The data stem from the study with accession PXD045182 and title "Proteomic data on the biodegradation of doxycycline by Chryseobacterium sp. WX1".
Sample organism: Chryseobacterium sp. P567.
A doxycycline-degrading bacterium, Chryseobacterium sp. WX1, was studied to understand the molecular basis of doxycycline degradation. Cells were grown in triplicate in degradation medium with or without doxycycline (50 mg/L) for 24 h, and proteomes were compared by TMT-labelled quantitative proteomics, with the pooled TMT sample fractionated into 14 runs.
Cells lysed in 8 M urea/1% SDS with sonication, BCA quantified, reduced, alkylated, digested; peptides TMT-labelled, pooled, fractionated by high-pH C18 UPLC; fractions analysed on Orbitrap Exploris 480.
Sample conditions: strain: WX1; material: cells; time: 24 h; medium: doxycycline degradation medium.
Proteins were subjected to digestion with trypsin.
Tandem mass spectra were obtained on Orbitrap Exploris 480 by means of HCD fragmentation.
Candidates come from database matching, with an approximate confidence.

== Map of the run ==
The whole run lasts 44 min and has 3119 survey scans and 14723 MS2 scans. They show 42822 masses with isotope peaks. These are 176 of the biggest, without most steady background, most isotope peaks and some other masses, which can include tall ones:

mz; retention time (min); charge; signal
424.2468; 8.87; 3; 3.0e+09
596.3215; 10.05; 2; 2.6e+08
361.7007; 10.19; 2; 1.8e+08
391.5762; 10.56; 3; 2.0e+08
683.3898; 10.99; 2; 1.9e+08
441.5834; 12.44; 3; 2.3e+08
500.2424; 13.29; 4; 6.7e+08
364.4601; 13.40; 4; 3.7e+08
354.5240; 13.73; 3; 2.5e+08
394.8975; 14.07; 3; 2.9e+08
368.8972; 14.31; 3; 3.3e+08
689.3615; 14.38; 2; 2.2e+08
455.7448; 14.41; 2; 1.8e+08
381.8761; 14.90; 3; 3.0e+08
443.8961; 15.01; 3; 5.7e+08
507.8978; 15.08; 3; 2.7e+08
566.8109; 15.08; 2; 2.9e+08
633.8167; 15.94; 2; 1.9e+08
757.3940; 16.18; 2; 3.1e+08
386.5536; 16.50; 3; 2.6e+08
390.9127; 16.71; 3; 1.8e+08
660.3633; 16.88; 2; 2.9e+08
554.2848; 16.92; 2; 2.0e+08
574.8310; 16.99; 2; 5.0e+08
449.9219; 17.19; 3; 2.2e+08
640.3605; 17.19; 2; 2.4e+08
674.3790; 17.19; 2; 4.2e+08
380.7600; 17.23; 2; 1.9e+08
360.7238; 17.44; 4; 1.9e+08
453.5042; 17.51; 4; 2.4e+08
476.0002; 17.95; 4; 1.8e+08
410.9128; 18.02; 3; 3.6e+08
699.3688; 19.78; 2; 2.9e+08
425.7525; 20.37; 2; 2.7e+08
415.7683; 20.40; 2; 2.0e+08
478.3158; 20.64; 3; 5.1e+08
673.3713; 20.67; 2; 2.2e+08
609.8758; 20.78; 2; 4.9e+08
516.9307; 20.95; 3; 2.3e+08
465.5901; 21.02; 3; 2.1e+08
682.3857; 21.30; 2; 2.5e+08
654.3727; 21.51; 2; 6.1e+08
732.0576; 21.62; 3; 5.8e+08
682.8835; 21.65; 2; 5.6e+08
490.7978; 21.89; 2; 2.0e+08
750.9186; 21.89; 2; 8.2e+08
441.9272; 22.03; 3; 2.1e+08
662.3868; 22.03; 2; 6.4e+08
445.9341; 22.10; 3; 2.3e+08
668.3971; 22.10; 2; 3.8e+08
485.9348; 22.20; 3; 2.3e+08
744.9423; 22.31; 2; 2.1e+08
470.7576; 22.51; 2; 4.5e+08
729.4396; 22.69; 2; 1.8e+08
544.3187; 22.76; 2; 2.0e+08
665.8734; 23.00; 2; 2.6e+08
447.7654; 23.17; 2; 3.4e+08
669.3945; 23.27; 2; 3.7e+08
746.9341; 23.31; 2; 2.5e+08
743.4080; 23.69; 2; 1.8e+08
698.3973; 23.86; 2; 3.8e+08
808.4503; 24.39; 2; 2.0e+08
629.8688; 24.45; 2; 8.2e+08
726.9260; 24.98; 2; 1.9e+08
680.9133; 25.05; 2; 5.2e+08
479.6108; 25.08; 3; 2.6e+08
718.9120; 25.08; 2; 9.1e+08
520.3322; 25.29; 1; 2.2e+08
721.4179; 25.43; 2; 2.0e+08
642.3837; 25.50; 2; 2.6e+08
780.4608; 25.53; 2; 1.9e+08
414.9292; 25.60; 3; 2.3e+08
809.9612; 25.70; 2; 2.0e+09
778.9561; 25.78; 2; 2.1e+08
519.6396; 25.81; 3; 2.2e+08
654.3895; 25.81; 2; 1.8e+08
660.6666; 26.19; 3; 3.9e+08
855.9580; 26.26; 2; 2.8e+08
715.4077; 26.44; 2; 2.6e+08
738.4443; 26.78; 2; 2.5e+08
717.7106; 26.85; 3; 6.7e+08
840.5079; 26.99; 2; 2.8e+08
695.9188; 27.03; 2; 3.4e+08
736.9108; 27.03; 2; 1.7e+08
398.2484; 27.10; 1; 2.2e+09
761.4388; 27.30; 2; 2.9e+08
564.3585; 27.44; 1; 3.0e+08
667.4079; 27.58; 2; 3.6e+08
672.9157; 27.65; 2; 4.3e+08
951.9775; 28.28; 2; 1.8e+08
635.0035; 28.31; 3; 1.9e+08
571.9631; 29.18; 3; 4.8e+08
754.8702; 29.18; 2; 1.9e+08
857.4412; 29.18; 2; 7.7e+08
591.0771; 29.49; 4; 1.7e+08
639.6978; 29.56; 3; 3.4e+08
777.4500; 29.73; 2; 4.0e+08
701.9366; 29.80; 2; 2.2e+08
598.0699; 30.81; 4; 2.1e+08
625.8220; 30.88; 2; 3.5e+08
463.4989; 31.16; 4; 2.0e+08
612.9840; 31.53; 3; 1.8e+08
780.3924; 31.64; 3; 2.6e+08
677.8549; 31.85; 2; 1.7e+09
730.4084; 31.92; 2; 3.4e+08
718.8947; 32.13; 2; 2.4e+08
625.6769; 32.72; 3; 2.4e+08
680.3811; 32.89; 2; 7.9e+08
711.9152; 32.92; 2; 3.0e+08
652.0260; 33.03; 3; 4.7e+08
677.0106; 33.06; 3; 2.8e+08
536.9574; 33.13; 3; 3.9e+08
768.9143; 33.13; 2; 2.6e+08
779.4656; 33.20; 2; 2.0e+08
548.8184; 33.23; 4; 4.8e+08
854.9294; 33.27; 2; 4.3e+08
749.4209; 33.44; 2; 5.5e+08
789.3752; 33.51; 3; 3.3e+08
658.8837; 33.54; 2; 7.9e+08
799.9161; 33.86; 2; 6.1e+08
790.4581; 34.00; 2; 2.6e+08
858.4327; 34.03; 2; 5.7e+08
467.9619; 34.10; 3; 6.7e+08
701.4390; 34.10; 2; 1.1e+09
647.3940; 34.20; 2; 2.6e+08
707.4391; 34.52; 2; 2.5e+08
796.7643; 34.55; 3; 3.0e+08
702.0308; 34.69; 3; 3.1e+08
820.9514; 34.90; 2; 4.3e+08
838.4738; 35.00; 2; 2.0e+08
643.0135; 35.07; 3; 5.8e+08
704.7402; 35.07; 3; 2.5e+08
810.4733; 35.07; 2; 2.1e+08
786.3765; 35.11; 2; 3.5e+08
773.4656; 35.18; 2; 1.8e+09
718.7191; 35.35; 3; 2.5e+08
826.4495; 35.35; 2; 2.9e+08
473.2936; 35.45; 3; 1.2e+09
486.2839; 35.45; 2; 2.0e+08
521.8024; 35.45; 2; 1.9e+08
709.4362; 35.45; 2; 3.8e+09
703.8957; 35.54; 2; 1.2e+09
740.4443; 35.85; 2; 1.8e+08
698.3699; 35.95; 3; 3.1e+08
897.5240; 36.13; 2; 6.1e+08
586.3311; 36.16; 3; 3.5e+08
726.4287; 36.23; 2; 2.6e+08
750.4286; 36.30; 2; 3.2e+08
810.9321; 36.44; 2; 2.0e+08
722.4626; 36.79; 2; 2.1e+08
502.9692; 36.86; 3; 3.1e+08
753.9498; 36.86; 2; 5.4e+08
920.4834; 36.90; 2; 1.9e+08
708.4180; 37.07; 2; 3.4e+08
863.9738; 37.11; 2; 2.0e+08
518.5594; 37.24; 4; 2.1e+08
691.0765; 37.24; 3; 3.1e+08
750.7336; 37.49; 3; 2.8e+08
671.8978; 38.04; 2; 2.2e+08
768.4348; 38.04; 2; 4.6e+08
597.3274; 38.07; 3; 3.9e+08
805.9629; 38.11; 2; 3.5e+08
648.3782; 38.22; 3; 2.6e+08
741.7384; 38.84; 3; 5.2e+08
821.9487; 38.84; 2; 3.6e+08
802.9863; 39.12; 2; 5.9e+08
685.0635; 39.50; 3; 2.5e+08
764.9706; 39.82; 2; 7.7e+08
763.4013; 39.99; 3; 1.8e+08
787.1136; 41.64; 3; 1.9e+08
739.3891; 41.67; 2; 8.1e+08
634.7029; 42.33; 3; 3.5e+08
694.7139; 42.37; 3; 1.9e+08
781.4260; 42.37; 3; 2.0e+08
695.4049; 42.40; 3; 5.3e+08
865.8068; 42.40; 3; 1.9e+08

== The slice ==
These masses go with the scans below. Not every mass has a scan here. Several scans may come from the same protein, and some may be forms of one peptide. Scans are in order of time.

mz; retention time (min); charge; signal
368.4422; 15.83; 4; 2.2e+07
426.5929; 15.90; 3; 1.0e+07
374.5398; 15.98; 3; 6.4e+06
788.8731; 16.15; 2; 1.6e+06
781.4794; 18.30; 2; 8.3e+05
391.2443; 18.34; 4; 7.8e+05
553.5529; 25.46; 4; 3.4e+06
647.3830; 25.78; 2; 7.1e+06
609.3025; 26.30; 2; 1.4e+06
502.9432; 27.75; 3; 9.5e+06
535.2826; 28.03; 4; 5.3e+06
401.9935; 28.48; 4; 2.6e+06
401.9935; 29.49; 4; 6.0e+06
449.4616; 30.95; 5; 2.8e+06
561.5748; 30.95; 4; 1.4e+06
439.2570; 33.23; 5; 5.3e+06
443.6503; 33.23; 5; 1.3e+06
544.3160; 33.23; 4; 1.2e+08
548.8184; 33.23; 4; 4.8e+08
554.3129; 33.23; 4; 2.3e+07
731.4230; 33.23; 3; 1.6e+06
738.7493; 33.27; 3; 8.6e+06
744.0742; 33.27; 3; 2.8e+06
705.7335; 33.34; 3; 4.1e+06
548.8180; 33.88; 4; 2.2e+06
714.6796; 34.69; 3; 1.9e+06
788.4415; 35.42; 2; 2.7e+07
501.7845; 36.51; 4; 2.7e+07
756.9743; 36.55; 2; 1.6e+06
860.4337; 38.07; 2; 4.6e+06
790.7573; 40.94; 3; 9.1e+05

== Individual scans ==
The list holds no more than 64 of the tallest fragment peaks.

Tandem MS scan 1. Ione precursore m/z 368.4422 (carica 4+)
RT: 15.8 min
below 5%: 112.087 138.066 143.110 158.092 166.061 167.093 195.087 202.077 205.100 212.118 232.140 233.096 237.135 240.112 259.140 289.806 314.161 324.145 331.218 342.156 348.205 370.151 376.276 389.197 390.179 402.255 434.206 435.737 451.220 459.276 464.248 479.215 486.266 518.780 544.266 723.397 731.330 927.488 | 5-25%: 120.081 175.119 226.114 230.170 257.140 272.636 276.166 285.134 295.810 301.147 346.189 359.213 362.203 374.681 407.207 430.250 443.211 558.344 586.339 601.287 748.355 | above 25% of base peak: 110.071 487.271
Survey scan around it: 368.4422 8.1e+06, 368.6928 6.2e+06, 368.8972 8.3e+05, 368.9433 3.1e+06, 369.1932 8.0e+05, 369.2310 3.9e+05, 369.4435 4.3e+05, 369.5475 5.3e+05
First choice: (tmt)-EAGVHFGHMTR
Probability: 99%
Lower-ranked matches: none found
Source protein: Small ribosomal subunit protein uS2 (rpsB, A0A411DHX8, Chryseobacterium indologenes)
Annotated peaks: imm H = 110.071; imm R-NH3 = 112.087; imm F = 120.081; y1-NH3+ = 158.092; internal GH-CO = 167.093; y1+ = 175.119; internal GH = 195.087; internal MT-CO = 205.100; whole tag = 230.170; internal MT = 233.096; internal VH = 237.135; internal HF-CO = 257.140; y2-NH3+ = 259.140; y4++ = 272.636; y2+ = 276.166; internal HF = 285.134; y7+++ = 295.810; y5++ = 301.147; a1+ = 331.218; internal HFG = 342.156; b1+ = 359.213; b5++ = 362.203; internal HMT = 370.151; y6++ = 374.681; y3-H2O+ = 389.197; y3-NH3+ = 390.179; a2+ = 402.255; y3+ = 407.207; b2+ = 430.250; y7-H2O++ = 434.206; b6++ = 435.737; y7++ = 443.211; a3+ = 459.276; b7++ = 464.248; internal HFGH = 479.215; b3+ = 487.271; y4+ = 544.266; a4+ = 558.344; b4+ = 586.339; y5+ = 601.287; b5+ = 723.397; y6-NH3+ = 731.330; y6+ = 748.355; b7+ = 927.488

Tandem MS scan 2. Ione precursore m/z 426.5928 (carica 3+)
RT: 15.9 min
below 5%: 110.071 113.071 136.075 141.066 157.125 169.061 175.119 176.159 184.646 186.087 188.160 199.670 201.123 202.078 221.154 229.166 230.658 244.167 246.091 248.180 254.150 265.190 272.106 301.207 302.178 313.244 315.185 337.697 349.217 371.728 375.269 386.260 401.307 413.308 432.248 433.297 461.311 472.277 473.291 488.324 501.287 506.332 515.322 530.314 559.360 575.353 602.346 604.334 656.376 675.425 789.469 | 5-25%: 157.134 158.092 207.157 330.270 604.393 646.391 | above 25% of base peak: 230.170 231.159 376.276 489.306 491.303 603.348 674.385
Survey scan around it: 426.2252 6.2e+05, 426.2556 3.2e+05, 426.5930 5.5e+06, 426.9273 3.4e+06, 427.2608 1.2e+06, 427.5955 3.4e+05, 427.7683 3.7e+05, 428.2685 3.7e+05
First choice: K(tmt)MNAIDK(tmt)
Probability: 70%
Lower-ranked matches: none found
Source protein: Small ribosomal subunit protein uS2 (rpsB, A0A411DHX8, Chryseobacterium indologenes), if the peptide is right
Annotated peaks: internal NA-CO = 158.092; internal NA = 186.087; whole tag = 230.170; internal MN = 246.091; b3++ = 302.178; a1+ = 330.270; b4++ = 337.697; y1+ = 376.276; a2+ = 461.311; b2-NH3+ = 472.277; y2-H2O+ = 473.291; b2+ = 489.306; y2+ = 491.303; a3+ = 575.353; b3+ = 603.348; a4+ = 646.391; b4-H2O+ = 656.376; b4+ = 674.385; y4+ = 675.425; y5+ = 789.469

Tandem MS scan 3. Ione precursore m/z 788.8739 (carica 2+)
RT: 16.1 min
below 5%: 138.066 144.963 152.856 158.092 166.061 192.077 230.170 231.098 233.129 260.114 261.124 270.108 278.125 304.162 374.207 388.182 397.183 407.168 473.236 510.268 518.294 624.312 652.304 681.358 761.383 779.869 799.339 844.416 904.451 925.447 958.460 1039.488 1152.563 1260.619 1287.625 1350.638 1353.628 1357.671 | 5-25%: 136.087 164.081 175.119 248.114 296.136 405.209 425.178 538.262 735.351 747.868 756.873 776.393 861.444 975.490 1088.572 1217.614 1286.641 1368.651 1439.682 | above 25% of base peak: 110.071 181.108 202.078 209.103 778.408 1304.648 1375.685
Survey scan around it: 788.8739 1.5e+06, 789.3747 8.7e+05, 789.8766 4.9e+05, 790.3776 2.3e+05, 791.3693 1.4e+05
First choice: HASELNM(ox)PYITER
Probability: 99%
Lower-ranked matches: none found
Source protein: Small ribosomal subunit protein uS2 (rpsB, A0A411DHX8, Chryseobacterium indologenes)
Annotated peaks: imm H = 110.071; y1-NH3+ = 158.092; y1+ = 175.119; a2+ = 181.108; b2+ = 209.103; internal TE = 231.098; internal PY-CO = 233.129; internal PY = 261.124; b3-H2O+ = 278.125; b3+ = 296.136; y2+ = 304.162; internal PYI = 374.207; y3-NH3+ = 388.182; a4+ = 397.183; y3+ = 405.209; b4-H2O+ = 407.168; b4+ = 425.178; a5+ = 510.268; y4+ = 518.294; b5+ = 538.262; a6+ = 624.312; b6+ = 652.304; y5+ = 681.358; precursor-CH4SO++ = 756.873; y6-NH3+ = 761.383; y6+ = 778.408; precursor-H2O++ = 779.869; b7+ = 799.339; y7-CH4SO+ = 861.444; y7+ = 925.447; y8-CH4SO+ = 975.490; y8+ = 1039.488; y9-CH4SO+ = 1088.572; y9+ = 1152.563; y10-CH4SO+ = 1217.614; y11-CH4SO+ = 1304.648; y11-H2O+ = 1350.638; y11+ = 1368.651; y12-CH4SO+ = 1375.685; y12+ = 1439.682

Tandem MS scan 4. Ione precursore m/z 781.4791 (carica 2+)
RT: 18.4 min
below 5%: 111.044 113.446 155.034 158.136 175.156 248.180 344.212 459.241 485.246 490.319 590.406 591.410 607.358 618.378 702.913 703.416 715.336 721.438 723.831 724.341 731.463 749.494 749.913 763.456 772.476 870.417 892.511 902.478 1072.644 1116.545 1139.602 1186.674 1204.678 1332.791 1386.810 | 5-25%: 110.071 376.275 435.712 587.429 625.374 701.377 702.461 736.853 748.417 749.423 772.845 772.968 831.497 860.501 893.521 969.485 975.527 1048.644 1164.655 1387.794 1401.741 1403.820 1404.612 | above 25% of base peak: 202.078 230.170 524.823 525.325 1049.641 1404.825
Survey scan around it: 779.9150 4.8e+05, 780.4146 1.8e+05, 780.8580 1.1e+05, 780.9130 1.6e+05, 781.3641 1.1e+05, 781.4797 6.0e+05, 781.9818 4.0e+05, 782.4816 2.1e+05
First choice: (tmt)-K(tmt)DELQNK(tmt)
Probability: 85%
Lower-ranked matches: none found
Source protein: Heme chaperone HemW (hemW, A0A411DPE1, Chryseobacterium indologenes)
Annotated peaks: whole tag = 230.170; y1+ = 376.275; y2+ = 490.319; b1+ = 587.429; y3+ = 618.378; b2+ = 702.461; y4+ = 731.463; precursor-H2O++ = 772.476; precursor-NH3++ = 772.968; b3+ = 831.497; y5+ = 860.501; y6+ = 975.527; b5+ = 1072.644; b6+ = 1186.674

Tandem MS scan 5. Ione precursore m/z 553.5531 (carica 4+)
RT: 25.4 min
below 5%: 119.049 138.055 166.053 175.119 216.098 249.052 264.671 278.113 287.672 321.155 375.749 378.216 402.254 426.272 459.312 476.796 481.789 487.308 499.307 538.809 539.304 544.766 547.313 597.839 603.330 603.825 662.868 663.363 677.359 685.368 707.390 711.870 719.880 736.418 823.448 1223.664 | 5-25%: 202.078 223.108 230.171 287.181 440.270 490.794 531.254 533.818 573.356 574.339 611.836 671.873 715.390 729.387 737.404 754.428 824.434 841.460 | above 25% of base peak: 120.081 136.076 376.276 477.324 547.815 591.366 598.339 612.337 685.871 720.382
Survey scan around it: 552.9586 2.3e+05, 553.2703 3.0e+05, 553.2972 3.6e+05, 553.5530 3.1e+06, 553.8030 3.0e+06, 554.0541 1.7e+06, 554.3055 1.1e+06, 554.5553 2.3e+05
First choice: (tmt)-K(tmt)YETNEFSYNTK(tmt)
Probability: 99%
Lower-ranked matches: none found
Source protein: LPS-assembly protein LptD (EU348_12510, A0A411DNL7, Chryseobacterium indologenes)
Annotated peaks: imm F = 120.081; imm Y = 136.076; internal TN = 216.098; whole tag = 230.171; internal YN = 278.113; y3-H2O++ = 287.181; y3-NH3++ = 287.672; b2++ = 375.749; y1+ = 376.276; b3++ = 440.270; y2-H2O+ = 459.312; y2+ = 477.324; b4-H2O++ = 481.789; b4++ = 490.794; b5-H2O++ = 538.809; b5-NH3++ = 539.304; b5++ = 547.815; y3-H2O+ = 573.356; y3-NH3+ = 574.339; y3+ = 591.366; b6-H2O++ = 603.330; b6-NH3++ = 603.825; b6++ = 612.337; b7-NH3++ = 677.359; b7++ = 685.871; b8-H2O++ = 720.382; b8++ = 729.387; y4-H2O+ = 736.418; y4-NH3+ = 737.404; y4+ = 754.428; y5-H2O+ = 823.448; y5-NH3+ = 824.434; y5+ = 841.460; b6+ = 1223.664

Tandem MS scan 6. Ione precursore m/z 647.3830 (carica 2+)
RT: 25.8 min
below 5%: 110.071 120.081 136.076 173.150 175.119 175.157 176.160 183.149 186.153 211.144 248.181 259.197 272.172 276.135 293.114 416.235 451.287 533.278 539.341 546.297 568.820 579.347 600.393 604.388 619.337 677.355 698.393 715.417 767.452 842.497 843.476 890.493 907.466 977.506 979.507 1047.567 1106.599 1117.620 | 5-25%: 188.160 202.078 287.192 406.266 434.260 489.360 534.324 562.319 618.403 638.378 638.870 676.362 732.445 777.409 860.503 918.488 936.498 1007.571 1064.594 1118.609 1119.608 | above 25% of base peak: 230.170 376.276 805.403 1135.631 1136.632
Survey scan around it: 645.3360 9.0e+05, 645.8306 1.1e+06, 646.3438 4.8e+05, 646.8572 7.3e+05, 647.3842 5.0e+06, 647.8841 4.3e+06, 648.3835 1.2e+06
First choice: (tmt)-GFQNELK(tmt)
Probability: 99%
Lower-ranked matches: none found
Source protein: RNA polymerase sigma factor (AOB46_00340, A0A0N0IYJ4, Chryseobacterium indologenes)
Annotated peaks: imm F = 120.081; whole tag = 230.170; a1+ = 259.197; internal FQ = 276.135; b1+ = 287.192; y1+ = 376.276; a2+ = 406.266; b2+ = 434.260; y2+ = 489.360; a3+ = 534.324; b3+ = 562.319; y3-H2O+ = 600.393; y3+ = 618.403; precursor-H2O++ = 638.378; precursor-NH3++ = 638.870; b4+ = 676.362; y4-NH3+ = 715.417; y4+ = 732.445; a5+ = 777.409; b5+ = 805.403; y5-H2O+ = 842.497; y5-NH3+ = 843.476; y5+ = 860.503; a6+ = 890.493; b6+ = 918.488; y6+ = 1007.571

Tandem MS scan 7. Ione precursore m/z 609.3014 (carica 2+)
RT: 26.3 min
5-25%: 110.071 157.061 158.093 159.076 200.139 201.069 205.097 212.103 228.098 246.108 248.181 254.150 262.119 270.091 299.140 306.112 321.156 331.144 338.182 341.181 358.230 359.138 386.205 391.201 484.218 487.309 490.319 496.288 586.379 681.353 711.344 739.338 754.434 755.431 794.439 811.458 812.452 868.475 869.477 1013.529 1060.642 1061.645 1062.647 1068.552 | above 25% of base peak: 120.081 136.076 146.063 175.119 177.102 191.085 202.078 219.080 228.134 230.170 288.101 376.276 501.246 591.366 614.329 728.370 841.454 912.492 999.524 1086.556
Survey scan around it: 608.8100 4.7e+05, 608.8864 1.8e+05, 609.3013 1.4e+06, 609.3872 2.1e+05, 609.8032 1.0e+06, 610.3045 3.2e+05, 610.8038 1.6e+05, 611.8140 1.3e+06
First choice: MSSALNIYYR
Probability: 99%
Lower-ranked matches: none found
Source protein: TonB-dependent receptor (EU348_11260, A0A411DN59, Chryseobacterium indologenes)
Annotated peaks: imm Y = 136.076; y1-NH3+ = 158.093; internal SA = 159.076; y1+ = 175.119; a2+ = 191.085; internal LN-CO = 200.139; b2-H2O+ = 201.069; b2+ = 219.080; internal SSA-H2O = 228.098; internal LN = 228.134; internal SSA = 246.108; b3-H2O+ = 288.101; b3+ = 306.112; y2-NH3+ = 321.156; y2+ = 338.182; b4-H2O+ = 359.138; internal SALN = 386.205; y3-NH3+ = 484.218; y3+ = 501.246; y4+ = 614.329; y5-NH3+ = 711.344; y5+ = 728.370; y6+ = 841.454; y7+ = 912.492; y8+ = 999.524; y9-H2O+ = 1068.552; y9+ = 1086.556

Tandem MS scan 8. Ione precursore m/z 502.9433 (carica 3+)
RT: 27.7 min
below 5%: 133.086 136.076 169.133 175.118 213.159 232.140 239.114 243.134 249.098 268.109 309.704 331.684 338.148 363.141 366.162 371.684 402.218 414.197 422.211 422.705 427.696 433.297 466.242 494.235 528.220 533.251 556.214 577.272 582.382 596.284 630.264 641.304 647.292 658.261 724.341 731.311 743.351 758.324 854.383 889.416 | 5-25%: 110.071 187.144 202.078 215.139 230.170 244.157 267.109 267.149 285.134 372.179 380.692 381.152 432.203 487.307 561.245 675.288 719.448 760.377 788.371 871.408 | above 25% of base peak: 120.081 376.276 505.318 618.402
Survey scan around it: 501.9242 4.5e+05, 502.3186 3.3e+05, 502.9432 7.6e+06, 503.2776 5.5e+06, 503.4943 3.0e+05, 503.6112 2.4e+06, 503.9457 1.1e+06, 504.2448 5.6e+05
First choice: FFHENLTIEK(tmt)
Probability: 98%
Lower-ranked matches: none found
Source protein: NAD(P)H-dependent oxidoreductase subunit E (EU348_14195, A0A411DPP5, Chryseobacterium indologenes)
Annotated peaks: imm H = 110.071; imm F = 120.081; internal LT-CO = 187.144; internal LT = 215.139; whole tag = 230.170; internal HE-CO = 239.114; internal IE = 243.134; y2-H2O++ = 244.157; internal HE-H2O = 249.098; internal HE = 267.109; a2+ = 267.149; internal FH = 285.134; y3++ = 309.704; b5++ = 338.148; internal HEN-H2O = 363.141; y1+ = 376.276; internal HEN = 381.152; b3-H2O+ = 414.197; b3+ = 432.203; y2-H2O+ = 487.307; internal HENL = 494.235; y2+ = 505.318; internal FHEN = 528.220; a4+ = 533.251; b4+ = 561.245; y3+ = 618.402; a5+ = 647.292; b5-NH3+ = 658.261; b5+ = 675.288; y4+ = 719.448; a6+ = 760.377; b6+ = 788.371; b7-H2O+ = 871.408; b7+ = 889.416

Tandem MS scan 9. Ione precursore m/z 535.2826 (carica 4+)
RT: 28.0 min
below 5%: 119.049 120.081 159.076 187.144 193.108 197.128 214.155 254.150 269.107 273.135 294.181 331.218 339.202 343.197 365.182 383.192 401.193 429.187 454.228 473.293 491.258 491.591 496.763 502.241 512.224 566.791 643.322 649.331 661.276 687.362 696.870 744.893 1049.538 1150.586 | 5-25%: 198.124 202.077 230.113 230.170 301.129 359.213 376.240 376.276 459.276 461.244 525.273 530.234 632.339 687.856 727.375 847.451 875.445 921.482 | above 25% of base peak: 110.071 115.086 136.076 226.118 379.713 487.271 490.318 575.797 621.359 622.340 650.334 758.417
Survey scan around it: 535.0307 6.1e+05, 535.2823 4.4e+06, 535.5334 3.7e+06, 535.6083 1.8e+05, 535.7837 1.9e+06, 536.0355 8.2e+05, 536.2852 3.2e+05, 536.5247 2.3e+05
First choice: (tmt)-EQYPQITGAFHM(ox)NK(tmt)
Probability: 85%
Lower-ranked matches: (tmt)-EQYPQITGAFH(ox)MNK(tmt) (confidence 10%)
The doubt is over which residue is modified.
Source protein: MmcQ-like protein (AOB46_12705, A0A0N0IVQ2, Chryseobacterium indologenes)
Annotated peaks, assuming the first: imm H = 110.071; imm F = 120.081; imm Y = 136.076; internal TG = 159.076; internal PQ-CO = 198.124; internal PQ = 226.118; internal TGA = 230.113; whole tag = 230.170; a1+ = 331.218; internal PQI = 339.202; internal QIT = 343.197; b1+ = 359.213; y1+ = 376.276; a2+ = 459.276; y5++ = 461.244; y2-NH3+ = 473.293; b2+ = 487.271; y2+ = 490.318; y6++ = 496.763; y7++ = 525.273; y8-H2O++ = 566.791; y8++ = 575.797; a3+ = 622.340; y9++ = 632.339; b3+ = 650.334; y10-H2O++ = 687.362; y10-NH3++ = 687.856; y11++ = 744.893; a5+ = 847.451; b5+ = 875.445; y5+ = 921.482; y7+ = 1049.538; y8+ = 1150.586

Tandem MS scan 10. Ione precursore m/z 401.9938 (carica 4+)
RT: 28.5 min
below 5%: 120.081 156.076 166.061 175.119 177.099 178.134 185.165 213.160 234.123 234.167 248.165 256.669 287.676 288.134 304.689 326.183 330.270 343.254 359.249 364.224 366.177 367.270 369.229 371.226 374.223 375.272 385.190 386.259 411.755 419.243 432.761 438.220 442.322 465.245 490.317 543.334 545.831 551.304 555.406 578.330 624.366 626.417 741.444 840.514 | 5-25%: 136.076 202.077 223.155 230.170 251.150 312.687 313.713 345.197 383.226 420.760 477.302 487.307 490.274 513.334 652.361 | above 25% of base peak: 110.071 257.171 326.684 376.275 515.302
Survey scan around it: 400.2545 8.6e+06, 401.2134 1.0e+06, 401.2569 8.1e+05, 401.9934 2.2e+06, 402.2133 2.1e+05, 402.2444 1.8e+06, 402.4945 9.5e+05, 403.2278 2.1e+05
First choice: (tmt)-N(deam)GIHIVDLHK(tmt)
Probability: 99%
Lower-ranked matches: none found
Source protein: Small ribosomal subunit protein uS2 (rpsB, A0A411DHX8, Chryseobacterium indologenes)
Annotated peaks: imm H = 110.071; internal IV-CO = 185.165; internal IV = 213.160; internal IH-CO = 223.155; whole tag = 230.170; internal IH = 251.150; y2++ = 257.171; y3++ = 313.713; b4++ = 326.684; b1+ = 345.197; y1-NH3+ = 359.249; y7+++ = 364.224; internal DLH = 366.177; y4++ = 371.226; a2+ = 374.223; y1+ = 376.275; b5++ = 383.226; b2-NH3+ = 385.190; y5-H2O++ = 411.755; y5++ = 420.760; b6++ = 432.761; internal HIVD = 465.245; y6++ = 477.302; a3+ = 487.307; b7++ = 490.274; y2+ = 513.334; b3+ = 515.302; y7++ = 545.831; a4+ = 624.366; y3+ = 626.417; b4+ = 652.361; y4+ = 741.444; y5+ = 840.514

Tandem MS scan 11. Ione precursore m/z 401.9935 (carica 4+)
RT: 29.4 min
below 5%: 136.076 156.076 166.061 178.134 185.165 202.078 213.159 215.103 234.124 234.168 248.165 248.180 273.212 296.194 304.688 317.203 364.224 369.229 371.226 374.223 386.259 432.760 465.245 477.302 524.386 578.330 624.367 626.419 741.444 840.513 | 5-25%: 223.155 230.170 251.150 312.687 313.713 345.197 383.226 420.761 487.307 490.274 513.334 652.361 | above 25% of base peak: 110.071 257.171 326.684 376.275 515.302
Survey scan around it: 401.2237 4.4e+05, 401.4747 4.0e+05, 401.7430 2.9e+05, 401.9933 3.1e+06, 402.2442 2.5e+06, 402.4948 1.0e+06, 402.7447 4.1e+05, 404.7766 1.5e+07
The same precursor as scan 10. Shared peaks include scan 10's y3+, y3++, y4+, y4++, y5+, y5++, y6++ and y7+++.
First choice: (tmt)-N(deam)GIHIVDLHK(tmt)
Probability: 99%
Lower-ranked matches: none found
Source protein: Small ribosomal subunit protein uS2 (rpsB, A0A411DHX8, Chryseobacterium indologenes)
Annotated peaks: imm H = 110.071; internal IV-CO = 185.165; internal IV = 213.159; internal VD = 215.103; internal IH-CO = 223.155; whole tag = 230.170; internal IH = 251.150; y2++ = 257.171; y3++ = 313.713; a1+ = 317.203; b4++ = 326.684; b1+ = 345.197; y7+++ = 364.224; y4++ = 371.226; a2+ = 374.223; y1+ = 376.275; b5++ = 383.226; y5++ = 420.761; b6++ = 432.760; internal HIVD = 465.245; y6++ = 477.302; a3+ = 487.307; b7++ = 490.274; y2+ = 513.334; b3+ = 515.302; a4+ = 624.367; y3+ = 626.419; b4+ = 652.361; y4+ = 741.444; y5+ = 840.513

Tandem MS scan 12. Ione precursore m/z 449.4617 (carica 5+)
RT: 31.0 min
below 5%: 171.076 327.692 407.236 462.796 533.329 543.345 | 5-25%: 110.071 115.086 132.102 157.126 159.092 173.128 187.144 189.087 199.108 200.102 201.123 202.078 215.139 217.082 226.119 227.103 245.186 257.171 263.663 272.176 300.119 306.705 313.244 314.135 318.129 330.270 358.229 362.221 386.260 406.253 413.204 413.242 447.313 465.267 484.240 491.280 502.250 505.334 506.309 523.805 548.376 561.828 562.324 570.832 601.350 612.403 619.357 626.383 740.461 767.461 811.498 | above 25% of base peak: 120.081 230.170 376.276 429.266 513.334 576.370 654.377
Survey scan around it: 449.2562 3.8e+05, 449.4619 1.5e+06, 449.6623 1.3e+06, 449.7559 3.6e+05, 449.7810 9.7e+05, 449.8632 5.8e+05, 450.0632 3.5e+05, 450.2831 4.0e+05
First choice: SETIAFK(tmt)PESLAQVHK(tmt)
Probability: 99%
Lower-ranked matches: none found
Source protein: NAD(P)H-dependent oxidoreductase subunit E (EU348_14195, A0A411DPP5, Chryseobacterium indologenes)
Annotated peaks: imm H = 110.071; imm F = 120.081; internal SL-CO = 173.128; internal TI-CO = 187.144; a2+ = 189.087; internal PE-CO = 199.108; internal AQ = 200.102; internal SL = 201.123; internal TI = 215.139; b2+ = 217.082; internal PE = 227.103; whole tag = 230.170; y2++ = 257.171; b3-H2O+ = 300.119; y3++ = 306.705; internal PES = 314.135; b3+ = 318.129; y4-NH3++ = 362.221; y1+ = 376.276; y5++ = 406.253; b4-H2O+ = 413.204; y9+++ = 413.242; y6++ = 462.796; b5-H2O+ = 484.240; b5+ = 502.250; internal FK(tmt) = 505.334; y7++ = 506.309; y2+ = 513.334; y8-H2O++ = 561.828; y8-NH3++ = 562.324; y8++ = 570.832; internal AFK(tmt) = 576.370; y3+ = 612.403; y9++ = 619.357; y4+ = 740.461; y5+ = 811.498

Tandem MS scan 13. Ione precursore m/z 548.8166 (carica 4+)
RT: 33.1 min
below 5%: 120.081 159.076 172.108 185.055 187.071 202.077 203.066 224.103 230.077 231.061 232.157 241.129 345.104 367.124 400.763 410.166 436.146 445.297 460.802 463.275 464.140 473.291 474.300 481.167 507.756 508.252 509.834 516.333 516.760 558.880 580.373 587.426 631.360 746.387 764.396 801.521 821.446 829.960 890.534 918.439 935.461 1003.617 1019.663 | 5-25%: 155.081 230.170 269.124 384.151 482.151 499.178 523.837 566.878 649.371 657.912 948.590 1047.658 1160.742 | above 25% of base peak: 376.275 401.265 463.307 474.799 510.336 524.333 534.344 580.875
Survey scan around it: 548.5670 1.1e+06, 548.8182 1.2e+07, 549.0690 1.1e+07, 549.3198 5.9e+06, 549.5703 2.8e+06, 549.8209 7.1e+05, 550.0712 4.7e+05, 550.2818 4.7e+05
First choice: (tmt)-K(tmt)VDFVIPGNDDASK(tmt)
Probability: 99%
Lower-ranked matches: none found
Source protein: Small ribosomal subunit protein uS2 (rpsB, A0A411DHX8, Chryseobacterium indologenes)
Annotated peaks: imm F = 120.081; internal PG = 155.081; internal AS = 159.076; internal DA = 187.071; internal DD-CO = 203.066; internal ND = 230.077; whole tag = 230.170; internal DD = 231.061; y2++ = 232.157; internal PGN = 269.124; internal NDD = 345.104; y1+ = 376.275; internal PGND = 384.151; b3++ = 401.265; y2-H2O+ = 445.297; y2+ = 463.307; b4++ = 474.799; internal PGNDD = 499.178; y8-H2O++ = 507.756; y8-NH3++ = 508.252; y3-H2O+ = 516.333; y8++ = 516.760; b5++ = 524.333; y3+ = 534.344; b6++ = 580.875; b1+ = 587.426; y4-H2O+ = 631.360; y4+ = 649.371; b8++ = 657.912; y5-H2O+ = 746.387; y5+ = 764.396; b3+ = 801.521; b11-NH3++ = 821.446; b11++ = 829.960; y7-NH3+ = 918.439; y7+ = 935.461; b4+ = 948.590; a5+ = 1019.663; b5+ = 1047.658; b6+ = 1160.742

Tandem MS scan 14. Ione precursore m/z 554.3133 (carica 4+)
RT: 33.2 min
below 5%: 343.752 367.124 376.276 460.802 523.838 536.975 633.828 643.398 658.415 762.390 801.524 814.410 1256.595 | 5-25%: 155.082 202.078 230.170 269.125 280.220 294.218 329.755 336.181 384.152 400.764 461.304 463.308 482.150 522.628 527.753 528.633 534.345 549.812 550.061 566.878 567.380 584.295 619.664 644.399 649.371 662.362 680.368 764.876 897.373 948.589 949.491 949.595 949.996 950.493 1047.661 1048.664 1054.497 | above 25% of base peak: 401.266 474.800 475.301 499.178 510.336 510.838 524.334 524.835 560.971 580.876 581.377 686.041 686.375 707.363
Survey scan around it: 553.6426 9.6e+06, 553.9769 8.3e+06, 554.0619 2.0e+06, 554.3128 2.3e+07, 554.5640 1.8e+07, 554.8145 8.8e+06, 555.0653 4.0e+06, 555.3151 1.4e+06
Relative to scan 13, this peptide measures about 21.99 Da heavier. The peaks in common include that scan's b4+, b4++, b5+, b5++, b6++, y1+, y2+ and y3+. Moved by the same mass, divided by the ion's charge: scan 13's y8++ to 527.753.
First choice: (tmt)-K(tmt)VDFVIPGNDDASK(tmt) with a sodium ion in place of a proton (+21.982 Da); the site is not settled
Probability: 90%
Lower-ranked matches: none found
Source protein: Small ribosomal subunit protein uS2 (rpsB, A0A411DHX8, Chryseobacterium indologenes)
Annotated peaks: whole tag = 230.170; internal PGN = 269.125; b1++ = 294.218; y4++ = 336.181; b2++ = 343.752; y1+ = 376.276; internal PGND = 384.152; b3++ = 401.266; y2+ = 463.308; b4++ = 474.800; b4++ isotope = 475.301; b5++ = 524.334; y8++ = 527.753; y3+ = 534.345; precursor-H2O++++ = 549.812; precursor-NH3++++ = 550.061; b6++ = 580.876; y9++ = 584.295; y10++ = 633.828; y11++ = 707.363; y12++ = 764.876; b3+ = 801.524; y13++ = 814.410; b4+ = 948.589; b4+ isotope = 949.595; b5+ = 1047.661; b5+ isotope = 1048.664; y8+ = 1054.497

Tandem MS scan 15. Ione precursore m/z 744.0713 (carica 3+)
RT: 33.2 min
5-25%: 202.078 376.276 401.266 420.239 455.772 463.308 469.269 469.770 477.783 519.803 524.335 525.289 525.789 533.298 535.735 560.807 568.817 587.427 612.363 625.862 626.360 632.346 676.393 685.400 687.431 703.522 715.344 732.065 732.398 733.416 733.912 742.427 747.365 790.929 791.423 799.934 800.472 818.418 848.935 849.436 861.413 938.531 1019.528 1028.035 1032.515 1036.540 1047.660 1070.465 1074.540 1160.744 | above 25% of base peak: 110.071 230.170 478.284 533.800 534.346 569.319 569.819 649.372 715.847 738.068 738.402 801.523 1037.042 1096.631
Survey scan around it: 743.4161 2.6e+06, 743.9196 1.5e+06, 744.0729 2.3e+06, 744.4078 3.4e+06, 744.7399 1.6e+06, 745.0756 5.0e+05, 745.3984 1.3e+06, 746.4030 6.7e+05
First choice: no reliable match

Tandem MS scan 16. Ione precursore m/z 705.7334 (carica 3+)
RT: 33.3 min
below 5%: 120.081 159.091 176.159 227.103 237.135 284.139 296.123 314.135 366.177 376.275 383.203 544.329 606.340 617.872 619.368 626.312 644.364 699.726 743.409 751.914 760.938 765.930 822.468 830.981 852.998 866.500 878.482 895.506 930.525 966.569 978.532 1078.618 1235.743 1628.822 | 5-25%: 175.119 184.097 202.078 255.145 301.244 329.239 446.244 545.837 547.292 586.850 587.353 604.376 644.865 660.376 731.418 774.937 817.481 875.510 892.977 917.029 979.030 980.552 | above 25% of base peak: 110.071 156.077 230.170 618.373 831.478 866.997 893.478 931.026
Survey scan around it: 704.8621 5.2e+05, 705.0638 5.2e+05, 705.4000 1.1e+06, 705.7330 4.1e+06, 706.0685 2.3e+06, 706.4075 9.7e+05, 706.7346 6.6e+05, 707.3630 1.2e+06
First choice: (tmt)-SETIAFK(tmt)PESLAQVH
Probability: 99%
Lower-ranked matches: none found
Source protein: NAD(P)H-dependent oxidoreductase subunit E (EU348_14195, A0A411DPP5, Chryseobacterium indologenes)
Annotated peaks: imm H = 110.071; imm F = 120.081; y1+ = 156.077; internal PE = 227.103; whole tag = 230.170; y2-H2O+ = 237.135; y2+ = 255.145; internal PES-H2O = 296.123; internal PES = 314.135; y3-NH3+ = 366.177; y3+ = 383.203; b2+ = 446.244; b3+ = 547.292; b7++ = 618.373; internal PESLAQ = 626.312; b4+ = 660.376; precursor-H2O+++ = 699.726; b5+ = 731.418; b10-H2O++ = 765.930; b10++ = 774.937; b11-H2O++ = 822.468; b11++ = 831.478; b12++ = 866.997; b6+ = 878.482; b13++ = 931.026; b14++ = 980.552; b7+ = 1235.743

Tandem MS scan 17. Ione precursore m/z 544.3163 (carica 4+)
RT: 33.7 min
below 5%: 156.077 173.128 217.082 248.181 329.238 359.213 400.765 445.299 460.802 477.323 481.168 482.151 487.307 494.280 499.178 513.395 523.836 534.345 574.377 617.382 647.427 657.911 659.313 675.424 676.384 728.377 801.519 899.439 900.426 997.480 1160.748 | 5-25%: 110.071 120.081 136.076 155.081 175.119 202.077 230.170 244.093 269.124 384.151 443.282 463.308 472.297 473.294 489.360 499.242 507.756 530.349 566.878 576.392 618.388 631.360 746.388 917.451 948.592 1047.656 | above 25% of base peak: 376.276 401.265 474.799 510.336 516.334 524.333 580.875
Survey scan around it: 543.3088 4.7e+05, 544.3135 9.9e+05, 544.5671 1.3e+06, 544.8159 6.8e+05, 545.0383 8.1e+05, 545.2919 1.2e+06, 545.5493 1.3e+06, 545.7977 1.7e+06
First choice: none found

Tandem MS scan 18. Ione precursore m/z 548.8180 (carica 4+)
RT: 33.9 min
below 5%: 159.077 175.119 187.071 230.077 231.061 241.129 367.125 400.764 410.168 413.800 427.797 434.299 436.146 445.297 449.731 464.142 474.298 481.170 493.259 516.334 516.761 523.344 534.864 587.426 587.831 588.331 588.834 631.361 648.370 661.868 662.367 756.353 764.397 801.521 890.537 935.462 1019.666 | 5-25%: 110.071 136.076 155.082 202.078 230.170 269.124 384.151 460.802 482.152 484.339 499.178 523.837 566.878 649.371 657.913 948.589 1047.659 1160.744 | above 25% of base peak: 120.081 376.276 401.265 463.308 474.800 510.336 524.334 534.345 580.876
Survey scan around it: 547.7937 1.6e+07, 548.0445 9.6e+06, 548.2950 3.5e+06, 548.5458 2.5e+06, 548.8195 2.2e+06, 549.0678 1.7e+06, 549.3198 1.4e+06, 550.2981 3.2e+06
Same precursor as scan 13. Recurring here: that scan's b8++, y1+, y2+, y3+, y4+, y5+, y7+ and y8++.
First choice: (tmt)-K(tmt)VDFVIPGNDDASK(tmt)
Probability: 99%
Lower-ranked matches: none found
Source protein: Small ribosomal subunit protein uS2 (rpsB, A0A411DHX8, Chryseobacterium indologenes)
Annotated peaks: imm F = 120.081; internal PG = 155.082; internal AS = 159.077; internal DA = 187.071; internal ND = 230.077; whole tag = 230.170; internal DD = 231.061; internal PGN = 269.124; y1+ = 376.276; internal PGND = 384.151; b3++ = 401.265; y2-H2O+ = 445.297; y2+ = 463.308; b4++ = 474.800; internal PGNDD = 499.178; y3-H2O+ = 516.334; y8++ = 516.761; b5++ = 524.334; y3+ = 534.345; b6++ = 580.876; b1+ = 587.426; y4-H2O+ = 631.361; y4+ = 649.371; b8++ = 657.913; y5+ = 764.397; b3+ = 801.521; y7+ = 935.462; b4+ = 948.589; a5+ = 1019.666; b5+ = 1047.659; b6+ = 1160.744

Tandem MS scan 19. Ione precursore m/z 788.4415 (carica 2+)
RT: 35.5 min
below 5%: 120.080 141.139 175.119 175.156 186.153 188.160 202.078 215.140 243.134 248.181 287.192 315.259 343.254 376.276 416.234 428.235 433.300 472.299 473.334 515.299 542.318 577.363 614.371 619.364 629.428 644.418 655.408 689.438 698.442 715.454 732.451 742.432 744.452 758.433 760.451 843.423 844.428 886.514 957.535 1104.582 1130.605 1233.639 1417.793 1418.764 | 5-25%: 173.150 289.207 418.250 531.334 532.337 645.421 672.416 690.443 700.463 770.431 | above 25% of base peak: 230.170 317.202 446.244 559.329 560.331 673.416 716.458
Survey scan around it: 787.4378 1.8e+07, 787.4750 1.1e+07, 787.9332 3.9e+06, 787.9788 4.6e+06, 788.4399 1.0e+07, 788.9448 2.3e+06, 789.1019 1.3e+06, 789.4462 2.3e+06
First choice: (tmt)-IEFIPGQDTGIR as its M+1 isotope
Probability: 20%
Lower-ranked matches: (tmt)-IEFLPGQDTGIR as its M+1 isotope (confidence 20%)
The I/L forms fit the peaks equally well.
Source protein: LPS-assembly protein LptD (EU348_12510, A0A411DNL7, Chryseobacterium indologenes), if the peptide is right
Annotated peaks, assuming the first: imm F = 120.080; y1+ = 175.119; whole tag = 230.170; a1+ = 315.259; b1+ = 343.254; b2+ = 472.299; b3+ = 619.364; b4+ = 732.451; y8+ = 843.423; y8+ isotope = 844.428; b6+ = 886.514

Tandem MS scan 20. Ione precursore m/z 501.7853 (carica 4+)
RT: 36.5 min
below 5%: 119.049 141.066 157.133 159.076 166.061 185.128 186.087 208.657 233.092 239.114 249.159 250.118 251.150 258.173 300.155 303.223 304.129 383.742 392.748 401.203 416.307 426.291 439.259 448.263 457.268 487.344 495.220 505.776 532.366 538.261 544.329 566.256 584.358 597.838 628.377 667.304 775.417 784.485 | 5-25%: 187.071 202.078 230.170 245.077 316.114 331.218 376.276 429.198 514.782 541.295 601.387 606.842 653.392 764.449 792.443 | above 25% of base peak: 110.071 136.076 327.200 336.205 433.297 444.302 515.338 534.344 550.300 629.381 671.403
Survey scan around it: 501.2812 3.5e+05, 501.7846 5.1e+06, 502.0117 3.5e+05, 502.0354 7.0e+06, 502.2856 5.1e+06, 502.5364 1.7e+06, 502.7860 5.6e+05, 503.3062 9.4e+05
First choice: (tmt)-TIANYLADEIHTGK(tmt)
Probability: 99%
Lower-ranked matches: none found
Source protein: succinate dehydrogenase (EU348_04610, A0A411DJG2, Chryseobacterium indologenes)
Annotated peaks: imm H = 110.071; imm Y = 136.076; internal TG-H2O = 141.066; internal IA-CO = 157.133; internal TG = 159.076; internal IA = 185.128; internal AN = 186.087; internal AD = 187.071; whole tag = 230.170; internal HT = 239.114; internal DE = 245.077; internal IH = 251.150; internal LAD = 300.155; a1+ = 303.223; internal ADE = 316.114; y4-H2O++ = 327.200; b1+ = 331.218; y4++ = 336.205; y1+ = 376.276; y5-H2O++ = 383.742; y5++ = 392.748; a2+ = 416.307; b2-H2O+ = 426.291; internal LADE = 429.198; y2+ = 433.297; b2+ = 444.302; y6-H2O++ = 448.263; y6++ = 457.268; a3+ = 487.344; internal DEIH = 495.220; y7-H2O++ = 505.776; y7++ = 514.782; b3+ = 515.338; y3+ = 534.344; y8-H2O++ = 541.295; y8++ = 550.300; y9-H2O++ = 597.838; a4+ = 601.387; y9++ = 606.842; b4+ = 629.381; y4-H2O+ = 653.392; y4+ = 671.403; a5+ = 764.449; b5-NH3+ = 775.417; y5+ = 784.485; b5+ = 792.443

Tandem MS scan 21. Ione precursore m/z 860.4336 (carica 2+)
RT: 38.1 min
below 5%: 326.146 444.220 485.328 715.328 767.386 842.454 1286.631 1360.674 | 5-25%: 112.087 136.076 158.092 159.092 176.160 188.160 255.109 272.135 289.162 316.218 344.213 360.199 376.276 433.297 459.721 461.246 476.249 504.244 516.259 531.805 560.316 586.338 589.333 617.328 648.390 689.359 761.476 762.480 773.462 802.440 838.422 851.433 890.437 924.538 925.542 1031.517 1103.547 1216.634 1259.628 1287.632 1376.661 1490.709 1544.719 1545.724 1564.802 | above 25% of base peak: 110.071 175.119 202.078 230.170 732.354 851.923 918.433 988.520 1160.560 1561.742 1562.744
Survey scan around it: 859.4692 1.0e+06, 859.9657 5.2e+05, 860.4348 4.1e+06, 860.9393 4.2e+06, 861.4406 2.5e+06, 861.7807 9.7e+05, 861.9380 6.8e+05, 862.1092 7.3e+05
First choice: (tmt)-NC(cam)LDWLEVTANR
Probability: 99%
Lower-ranked matches: none found
Source protein: NAD(P)H-dependent oxidoreductase (EG352_01005, A0AAD0YTS9, Chryseobacterium indologenes)
Annotated peaks: imm R-NH3 = 112.087; y1-NH3+ = 158.092; imm W = 159.092; y1+ = 175.119; whole tag = 230.170; y2-NH3+ = 272.135; y2+ = 289.162; a1+ = 316.218; b1+ = 344.213; y3+ = 360.199; y4-NH3+ = 444.220; y4+ = 461.246; a2+ = 476.249; b2+ = 504.244; y5+ = 560.316; a3+ = 589.333; b3+ = 617.328; y6+ = 689.359; b4-NH3+ = 715.328; b4+ = 732.354; y7+ = 802.440; precursor-H2O++ = 851.433; precursor-NH3++ = 851.923; a5+ = 890.437; b5+ = 918.433; y8+ = 988.520; b6+ = 1031.517; y9+ = 1103.547; b7+ = 1160.560; y10+ = 1216.634; b8+ = 1259.628; b9+ = 1360.674; y11+ = 1376.661

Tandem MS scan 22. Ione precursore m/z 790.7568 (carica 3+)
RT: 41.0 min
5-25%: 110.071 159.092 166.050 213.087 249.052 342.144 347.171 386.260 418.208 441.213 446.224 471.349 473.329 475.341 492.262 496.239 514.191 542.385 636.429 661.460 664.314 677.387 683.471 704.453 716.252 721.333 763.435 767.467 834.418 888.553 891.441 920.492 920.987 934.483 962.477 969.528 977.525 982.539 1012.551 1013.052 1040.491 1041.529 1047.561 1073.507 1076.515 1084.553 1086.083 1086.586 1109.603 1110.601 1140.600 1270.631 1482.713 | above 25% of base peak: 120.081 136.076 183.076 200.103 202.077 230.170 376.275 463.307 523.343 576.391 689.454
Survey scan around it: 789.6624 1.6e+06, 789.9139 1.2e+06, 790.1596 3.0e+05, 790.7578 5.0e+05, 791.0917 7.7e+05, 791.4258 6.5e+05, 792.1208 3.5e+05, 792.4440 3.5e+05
First choice: AQFAIK(tmt)PDWDSDMLFK(tmt)
Probability: 99%
Lower-ranked matches: none found
Source protein: TonB-dependent receptor (EU348_11260, A0A411DN59, Chryseobacterium indologenes)
Annotated peaks: imm F = 120.081; imm W = 159.092; b2-NH3+ = 183.076; b2+ = 200.103; whole tag = 230.170; b3+ = 347.171; y1+ = 376.275; b4+ = 418.208; internal PDWD = 514.191; y2+ = 523.343; internal AIK(tmt) = 542.385; y3+ = 636.429; internal FAIK(tmt) = 689.454; internal PDWDSD = 716.252; y4+ = 767.467; b6+ = 888.553; y11++ = 920.492; y6+ = 969.528; y13++ = 1012.551; y13++ isotope = 1013.052; y7+ = 1084.553; y14++ = 1086.083; y14++ isotope = 1086.586; y8+ = 1270.631; y10+ = 1482.713

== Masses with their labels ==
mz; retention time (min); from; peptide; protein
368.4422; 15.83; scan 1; (tmt)-EAGVHFGHMTR; rpsB
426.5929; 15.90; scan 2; K(tmt)MNAIDK(tmt) (uncertain); rpsB, if the peptide is right
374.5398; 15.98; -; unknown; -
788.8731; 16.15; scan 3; HASELNM(ox)PYITER; rpsB
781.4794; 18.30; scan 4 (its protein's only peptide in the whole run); (tmt)-K(tmt)DELQNK(tmt); hemW (rests on one peptide)
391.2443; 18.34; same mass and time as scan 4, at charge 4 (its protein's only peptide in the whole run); (tmt)-K(tmt)DELQNK(tmt); hemW (rests on one peptide)
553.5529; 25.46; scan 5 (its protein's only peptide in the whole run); (tmt)-K(tmt)YETNEFSYNTK(tmt); LPS-assembly protein LptD (A0A411DNL7) (rests on one peptide)
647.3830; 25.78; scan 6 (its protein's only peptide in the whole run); (tmt)-GFQNELK(tmt); RNA polymerase sigma factor (A0A0N0IYJ4) (rests on one peptide)
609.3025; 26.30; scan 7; MSSALNIYYR; TonB-dependent receptor (A0A411DN59)
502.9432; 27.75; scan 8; FFHENLTIEK(tmt); NAD(P)H-dependent oxidoreductase subunit E (A0A411DPP5)
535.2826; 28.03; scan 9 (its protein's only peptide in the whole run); (tmt)-EQYPQITGAFHM(ox)NK(tmt) (site uncertain); MmcQ-like protein (A0A0N0IVQ2) (rests on one peptide)
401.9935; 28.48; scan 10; (tmt)-N(deam)GIHIVDLHK(tmt); rpsB
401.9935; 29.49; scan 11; (tmt)-N(deam)GIHIVDLHK(tmt); rpsB
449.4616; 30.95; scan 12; SETIAFK(tmt)PESLAQVHK(tmt); NAD(P)H-dependent oxidoreductase subunit E (A0A411DPP5)
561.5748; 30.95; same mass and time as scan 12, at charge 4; SETIAFK(tmt)PESLAQVHK(tmt); NAD(P)H-dependent oxidoreductase subunit E (A0A411DPP5)
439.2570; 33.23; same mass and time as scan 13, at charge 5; (tmt)-K(tmt)VDFVIPGNDDASK(tmt); rpsB
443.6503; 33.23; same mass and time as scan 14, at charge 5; (tmt)-K(tmt)VDFVIPGNDDASK(tmt), carrying a sodium ion in place of a proton (+21.982 Da) at an undetermined site; rpsB
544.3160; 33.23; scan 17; unknown; -
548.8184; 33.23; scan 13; (tmt)-K(tmt)VDFVIPGNDDASK(tmt); rpsB
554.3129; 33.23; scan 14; (tmt)-K(tmt)VDFVIPGNDDASK(tmt) with a sodium ion in place of a proton (+21.982 Da); the site is not settled; rpsB
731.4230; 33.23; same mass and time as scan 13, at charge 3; (tmt)-K(tmt)VDFVIPGNDDASK(tmt); rpsB
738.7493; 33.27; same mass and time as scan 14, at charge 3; (tmt)-K(tmt)VDFVIPGNDDASK(tmt) and a sodium ion in place of a proton (+21.982 Da), position not fixed by the fragments; rpsB
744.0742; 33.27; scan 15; unknown; -
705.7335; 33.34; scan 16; (tmt)-SETIAFK(tmt)PESLAQVH; NAD(P)H-dependent oxidoreductase subunit E (A0A411DPP5)
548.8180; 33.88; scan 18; (tmt)-K(tmt)VDFVIPGNDDASK(tmt); rpsB
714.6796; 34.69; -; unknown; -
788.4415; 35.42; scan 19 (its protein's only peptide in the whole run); (tmt)-IEFIPGQDTGIR as its M+1 isotope (only a guess); LPS-assembly protein LptD (A0A411DNL7), if the peptide is right (rests on one peptide)
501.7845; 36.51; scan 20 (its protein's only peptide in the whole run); (tmt)-TIANYLADEIHTGK(tmt); succinate dehydrogenase (A0A411DJG2) (rests on one peptide)
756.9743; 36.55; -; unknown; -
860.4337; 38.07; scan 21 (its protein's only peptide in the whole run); (tmt)-NC(cam)LDWLEVTANR; NAD(P)H-dependent oxidoreductase (A0AAD0YTS9) (rests on one peptide)
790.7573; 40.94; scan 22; AQFAIK(tmt)PDWDSDMLFK(tmt); TonB-dependent receptor (A0A411DN59)

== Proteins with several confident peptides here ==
- Scans 1, 3, 10, 11, 13, 14 and 18: 4 peptides of Small ribosomal subunit protein uS2 (rpsB, A0A411DHX8, Chryseobacterium indologenes). These scans cover residues 11-21, 36-45, 83-95 and 195-208 of its 253 residues. Scan 2 may belong here too.
- Scans 7 and 22: 2 peptides of TonB-dependent receptor (EU348_11260, A0A411DN59, Chryseobacterium indologenes). These scans cover residues 148-157 and 465-480 of its 745 residues.
- Scans 8, 12 and 16: 3 peptides of NAD(P)H-dependent oxidoreductase subunit E (EU348_14195, A0A411DPP5, Chryseobacterium indologenes). These scans cover residues 2-17 and 144-153 of its 169 residues.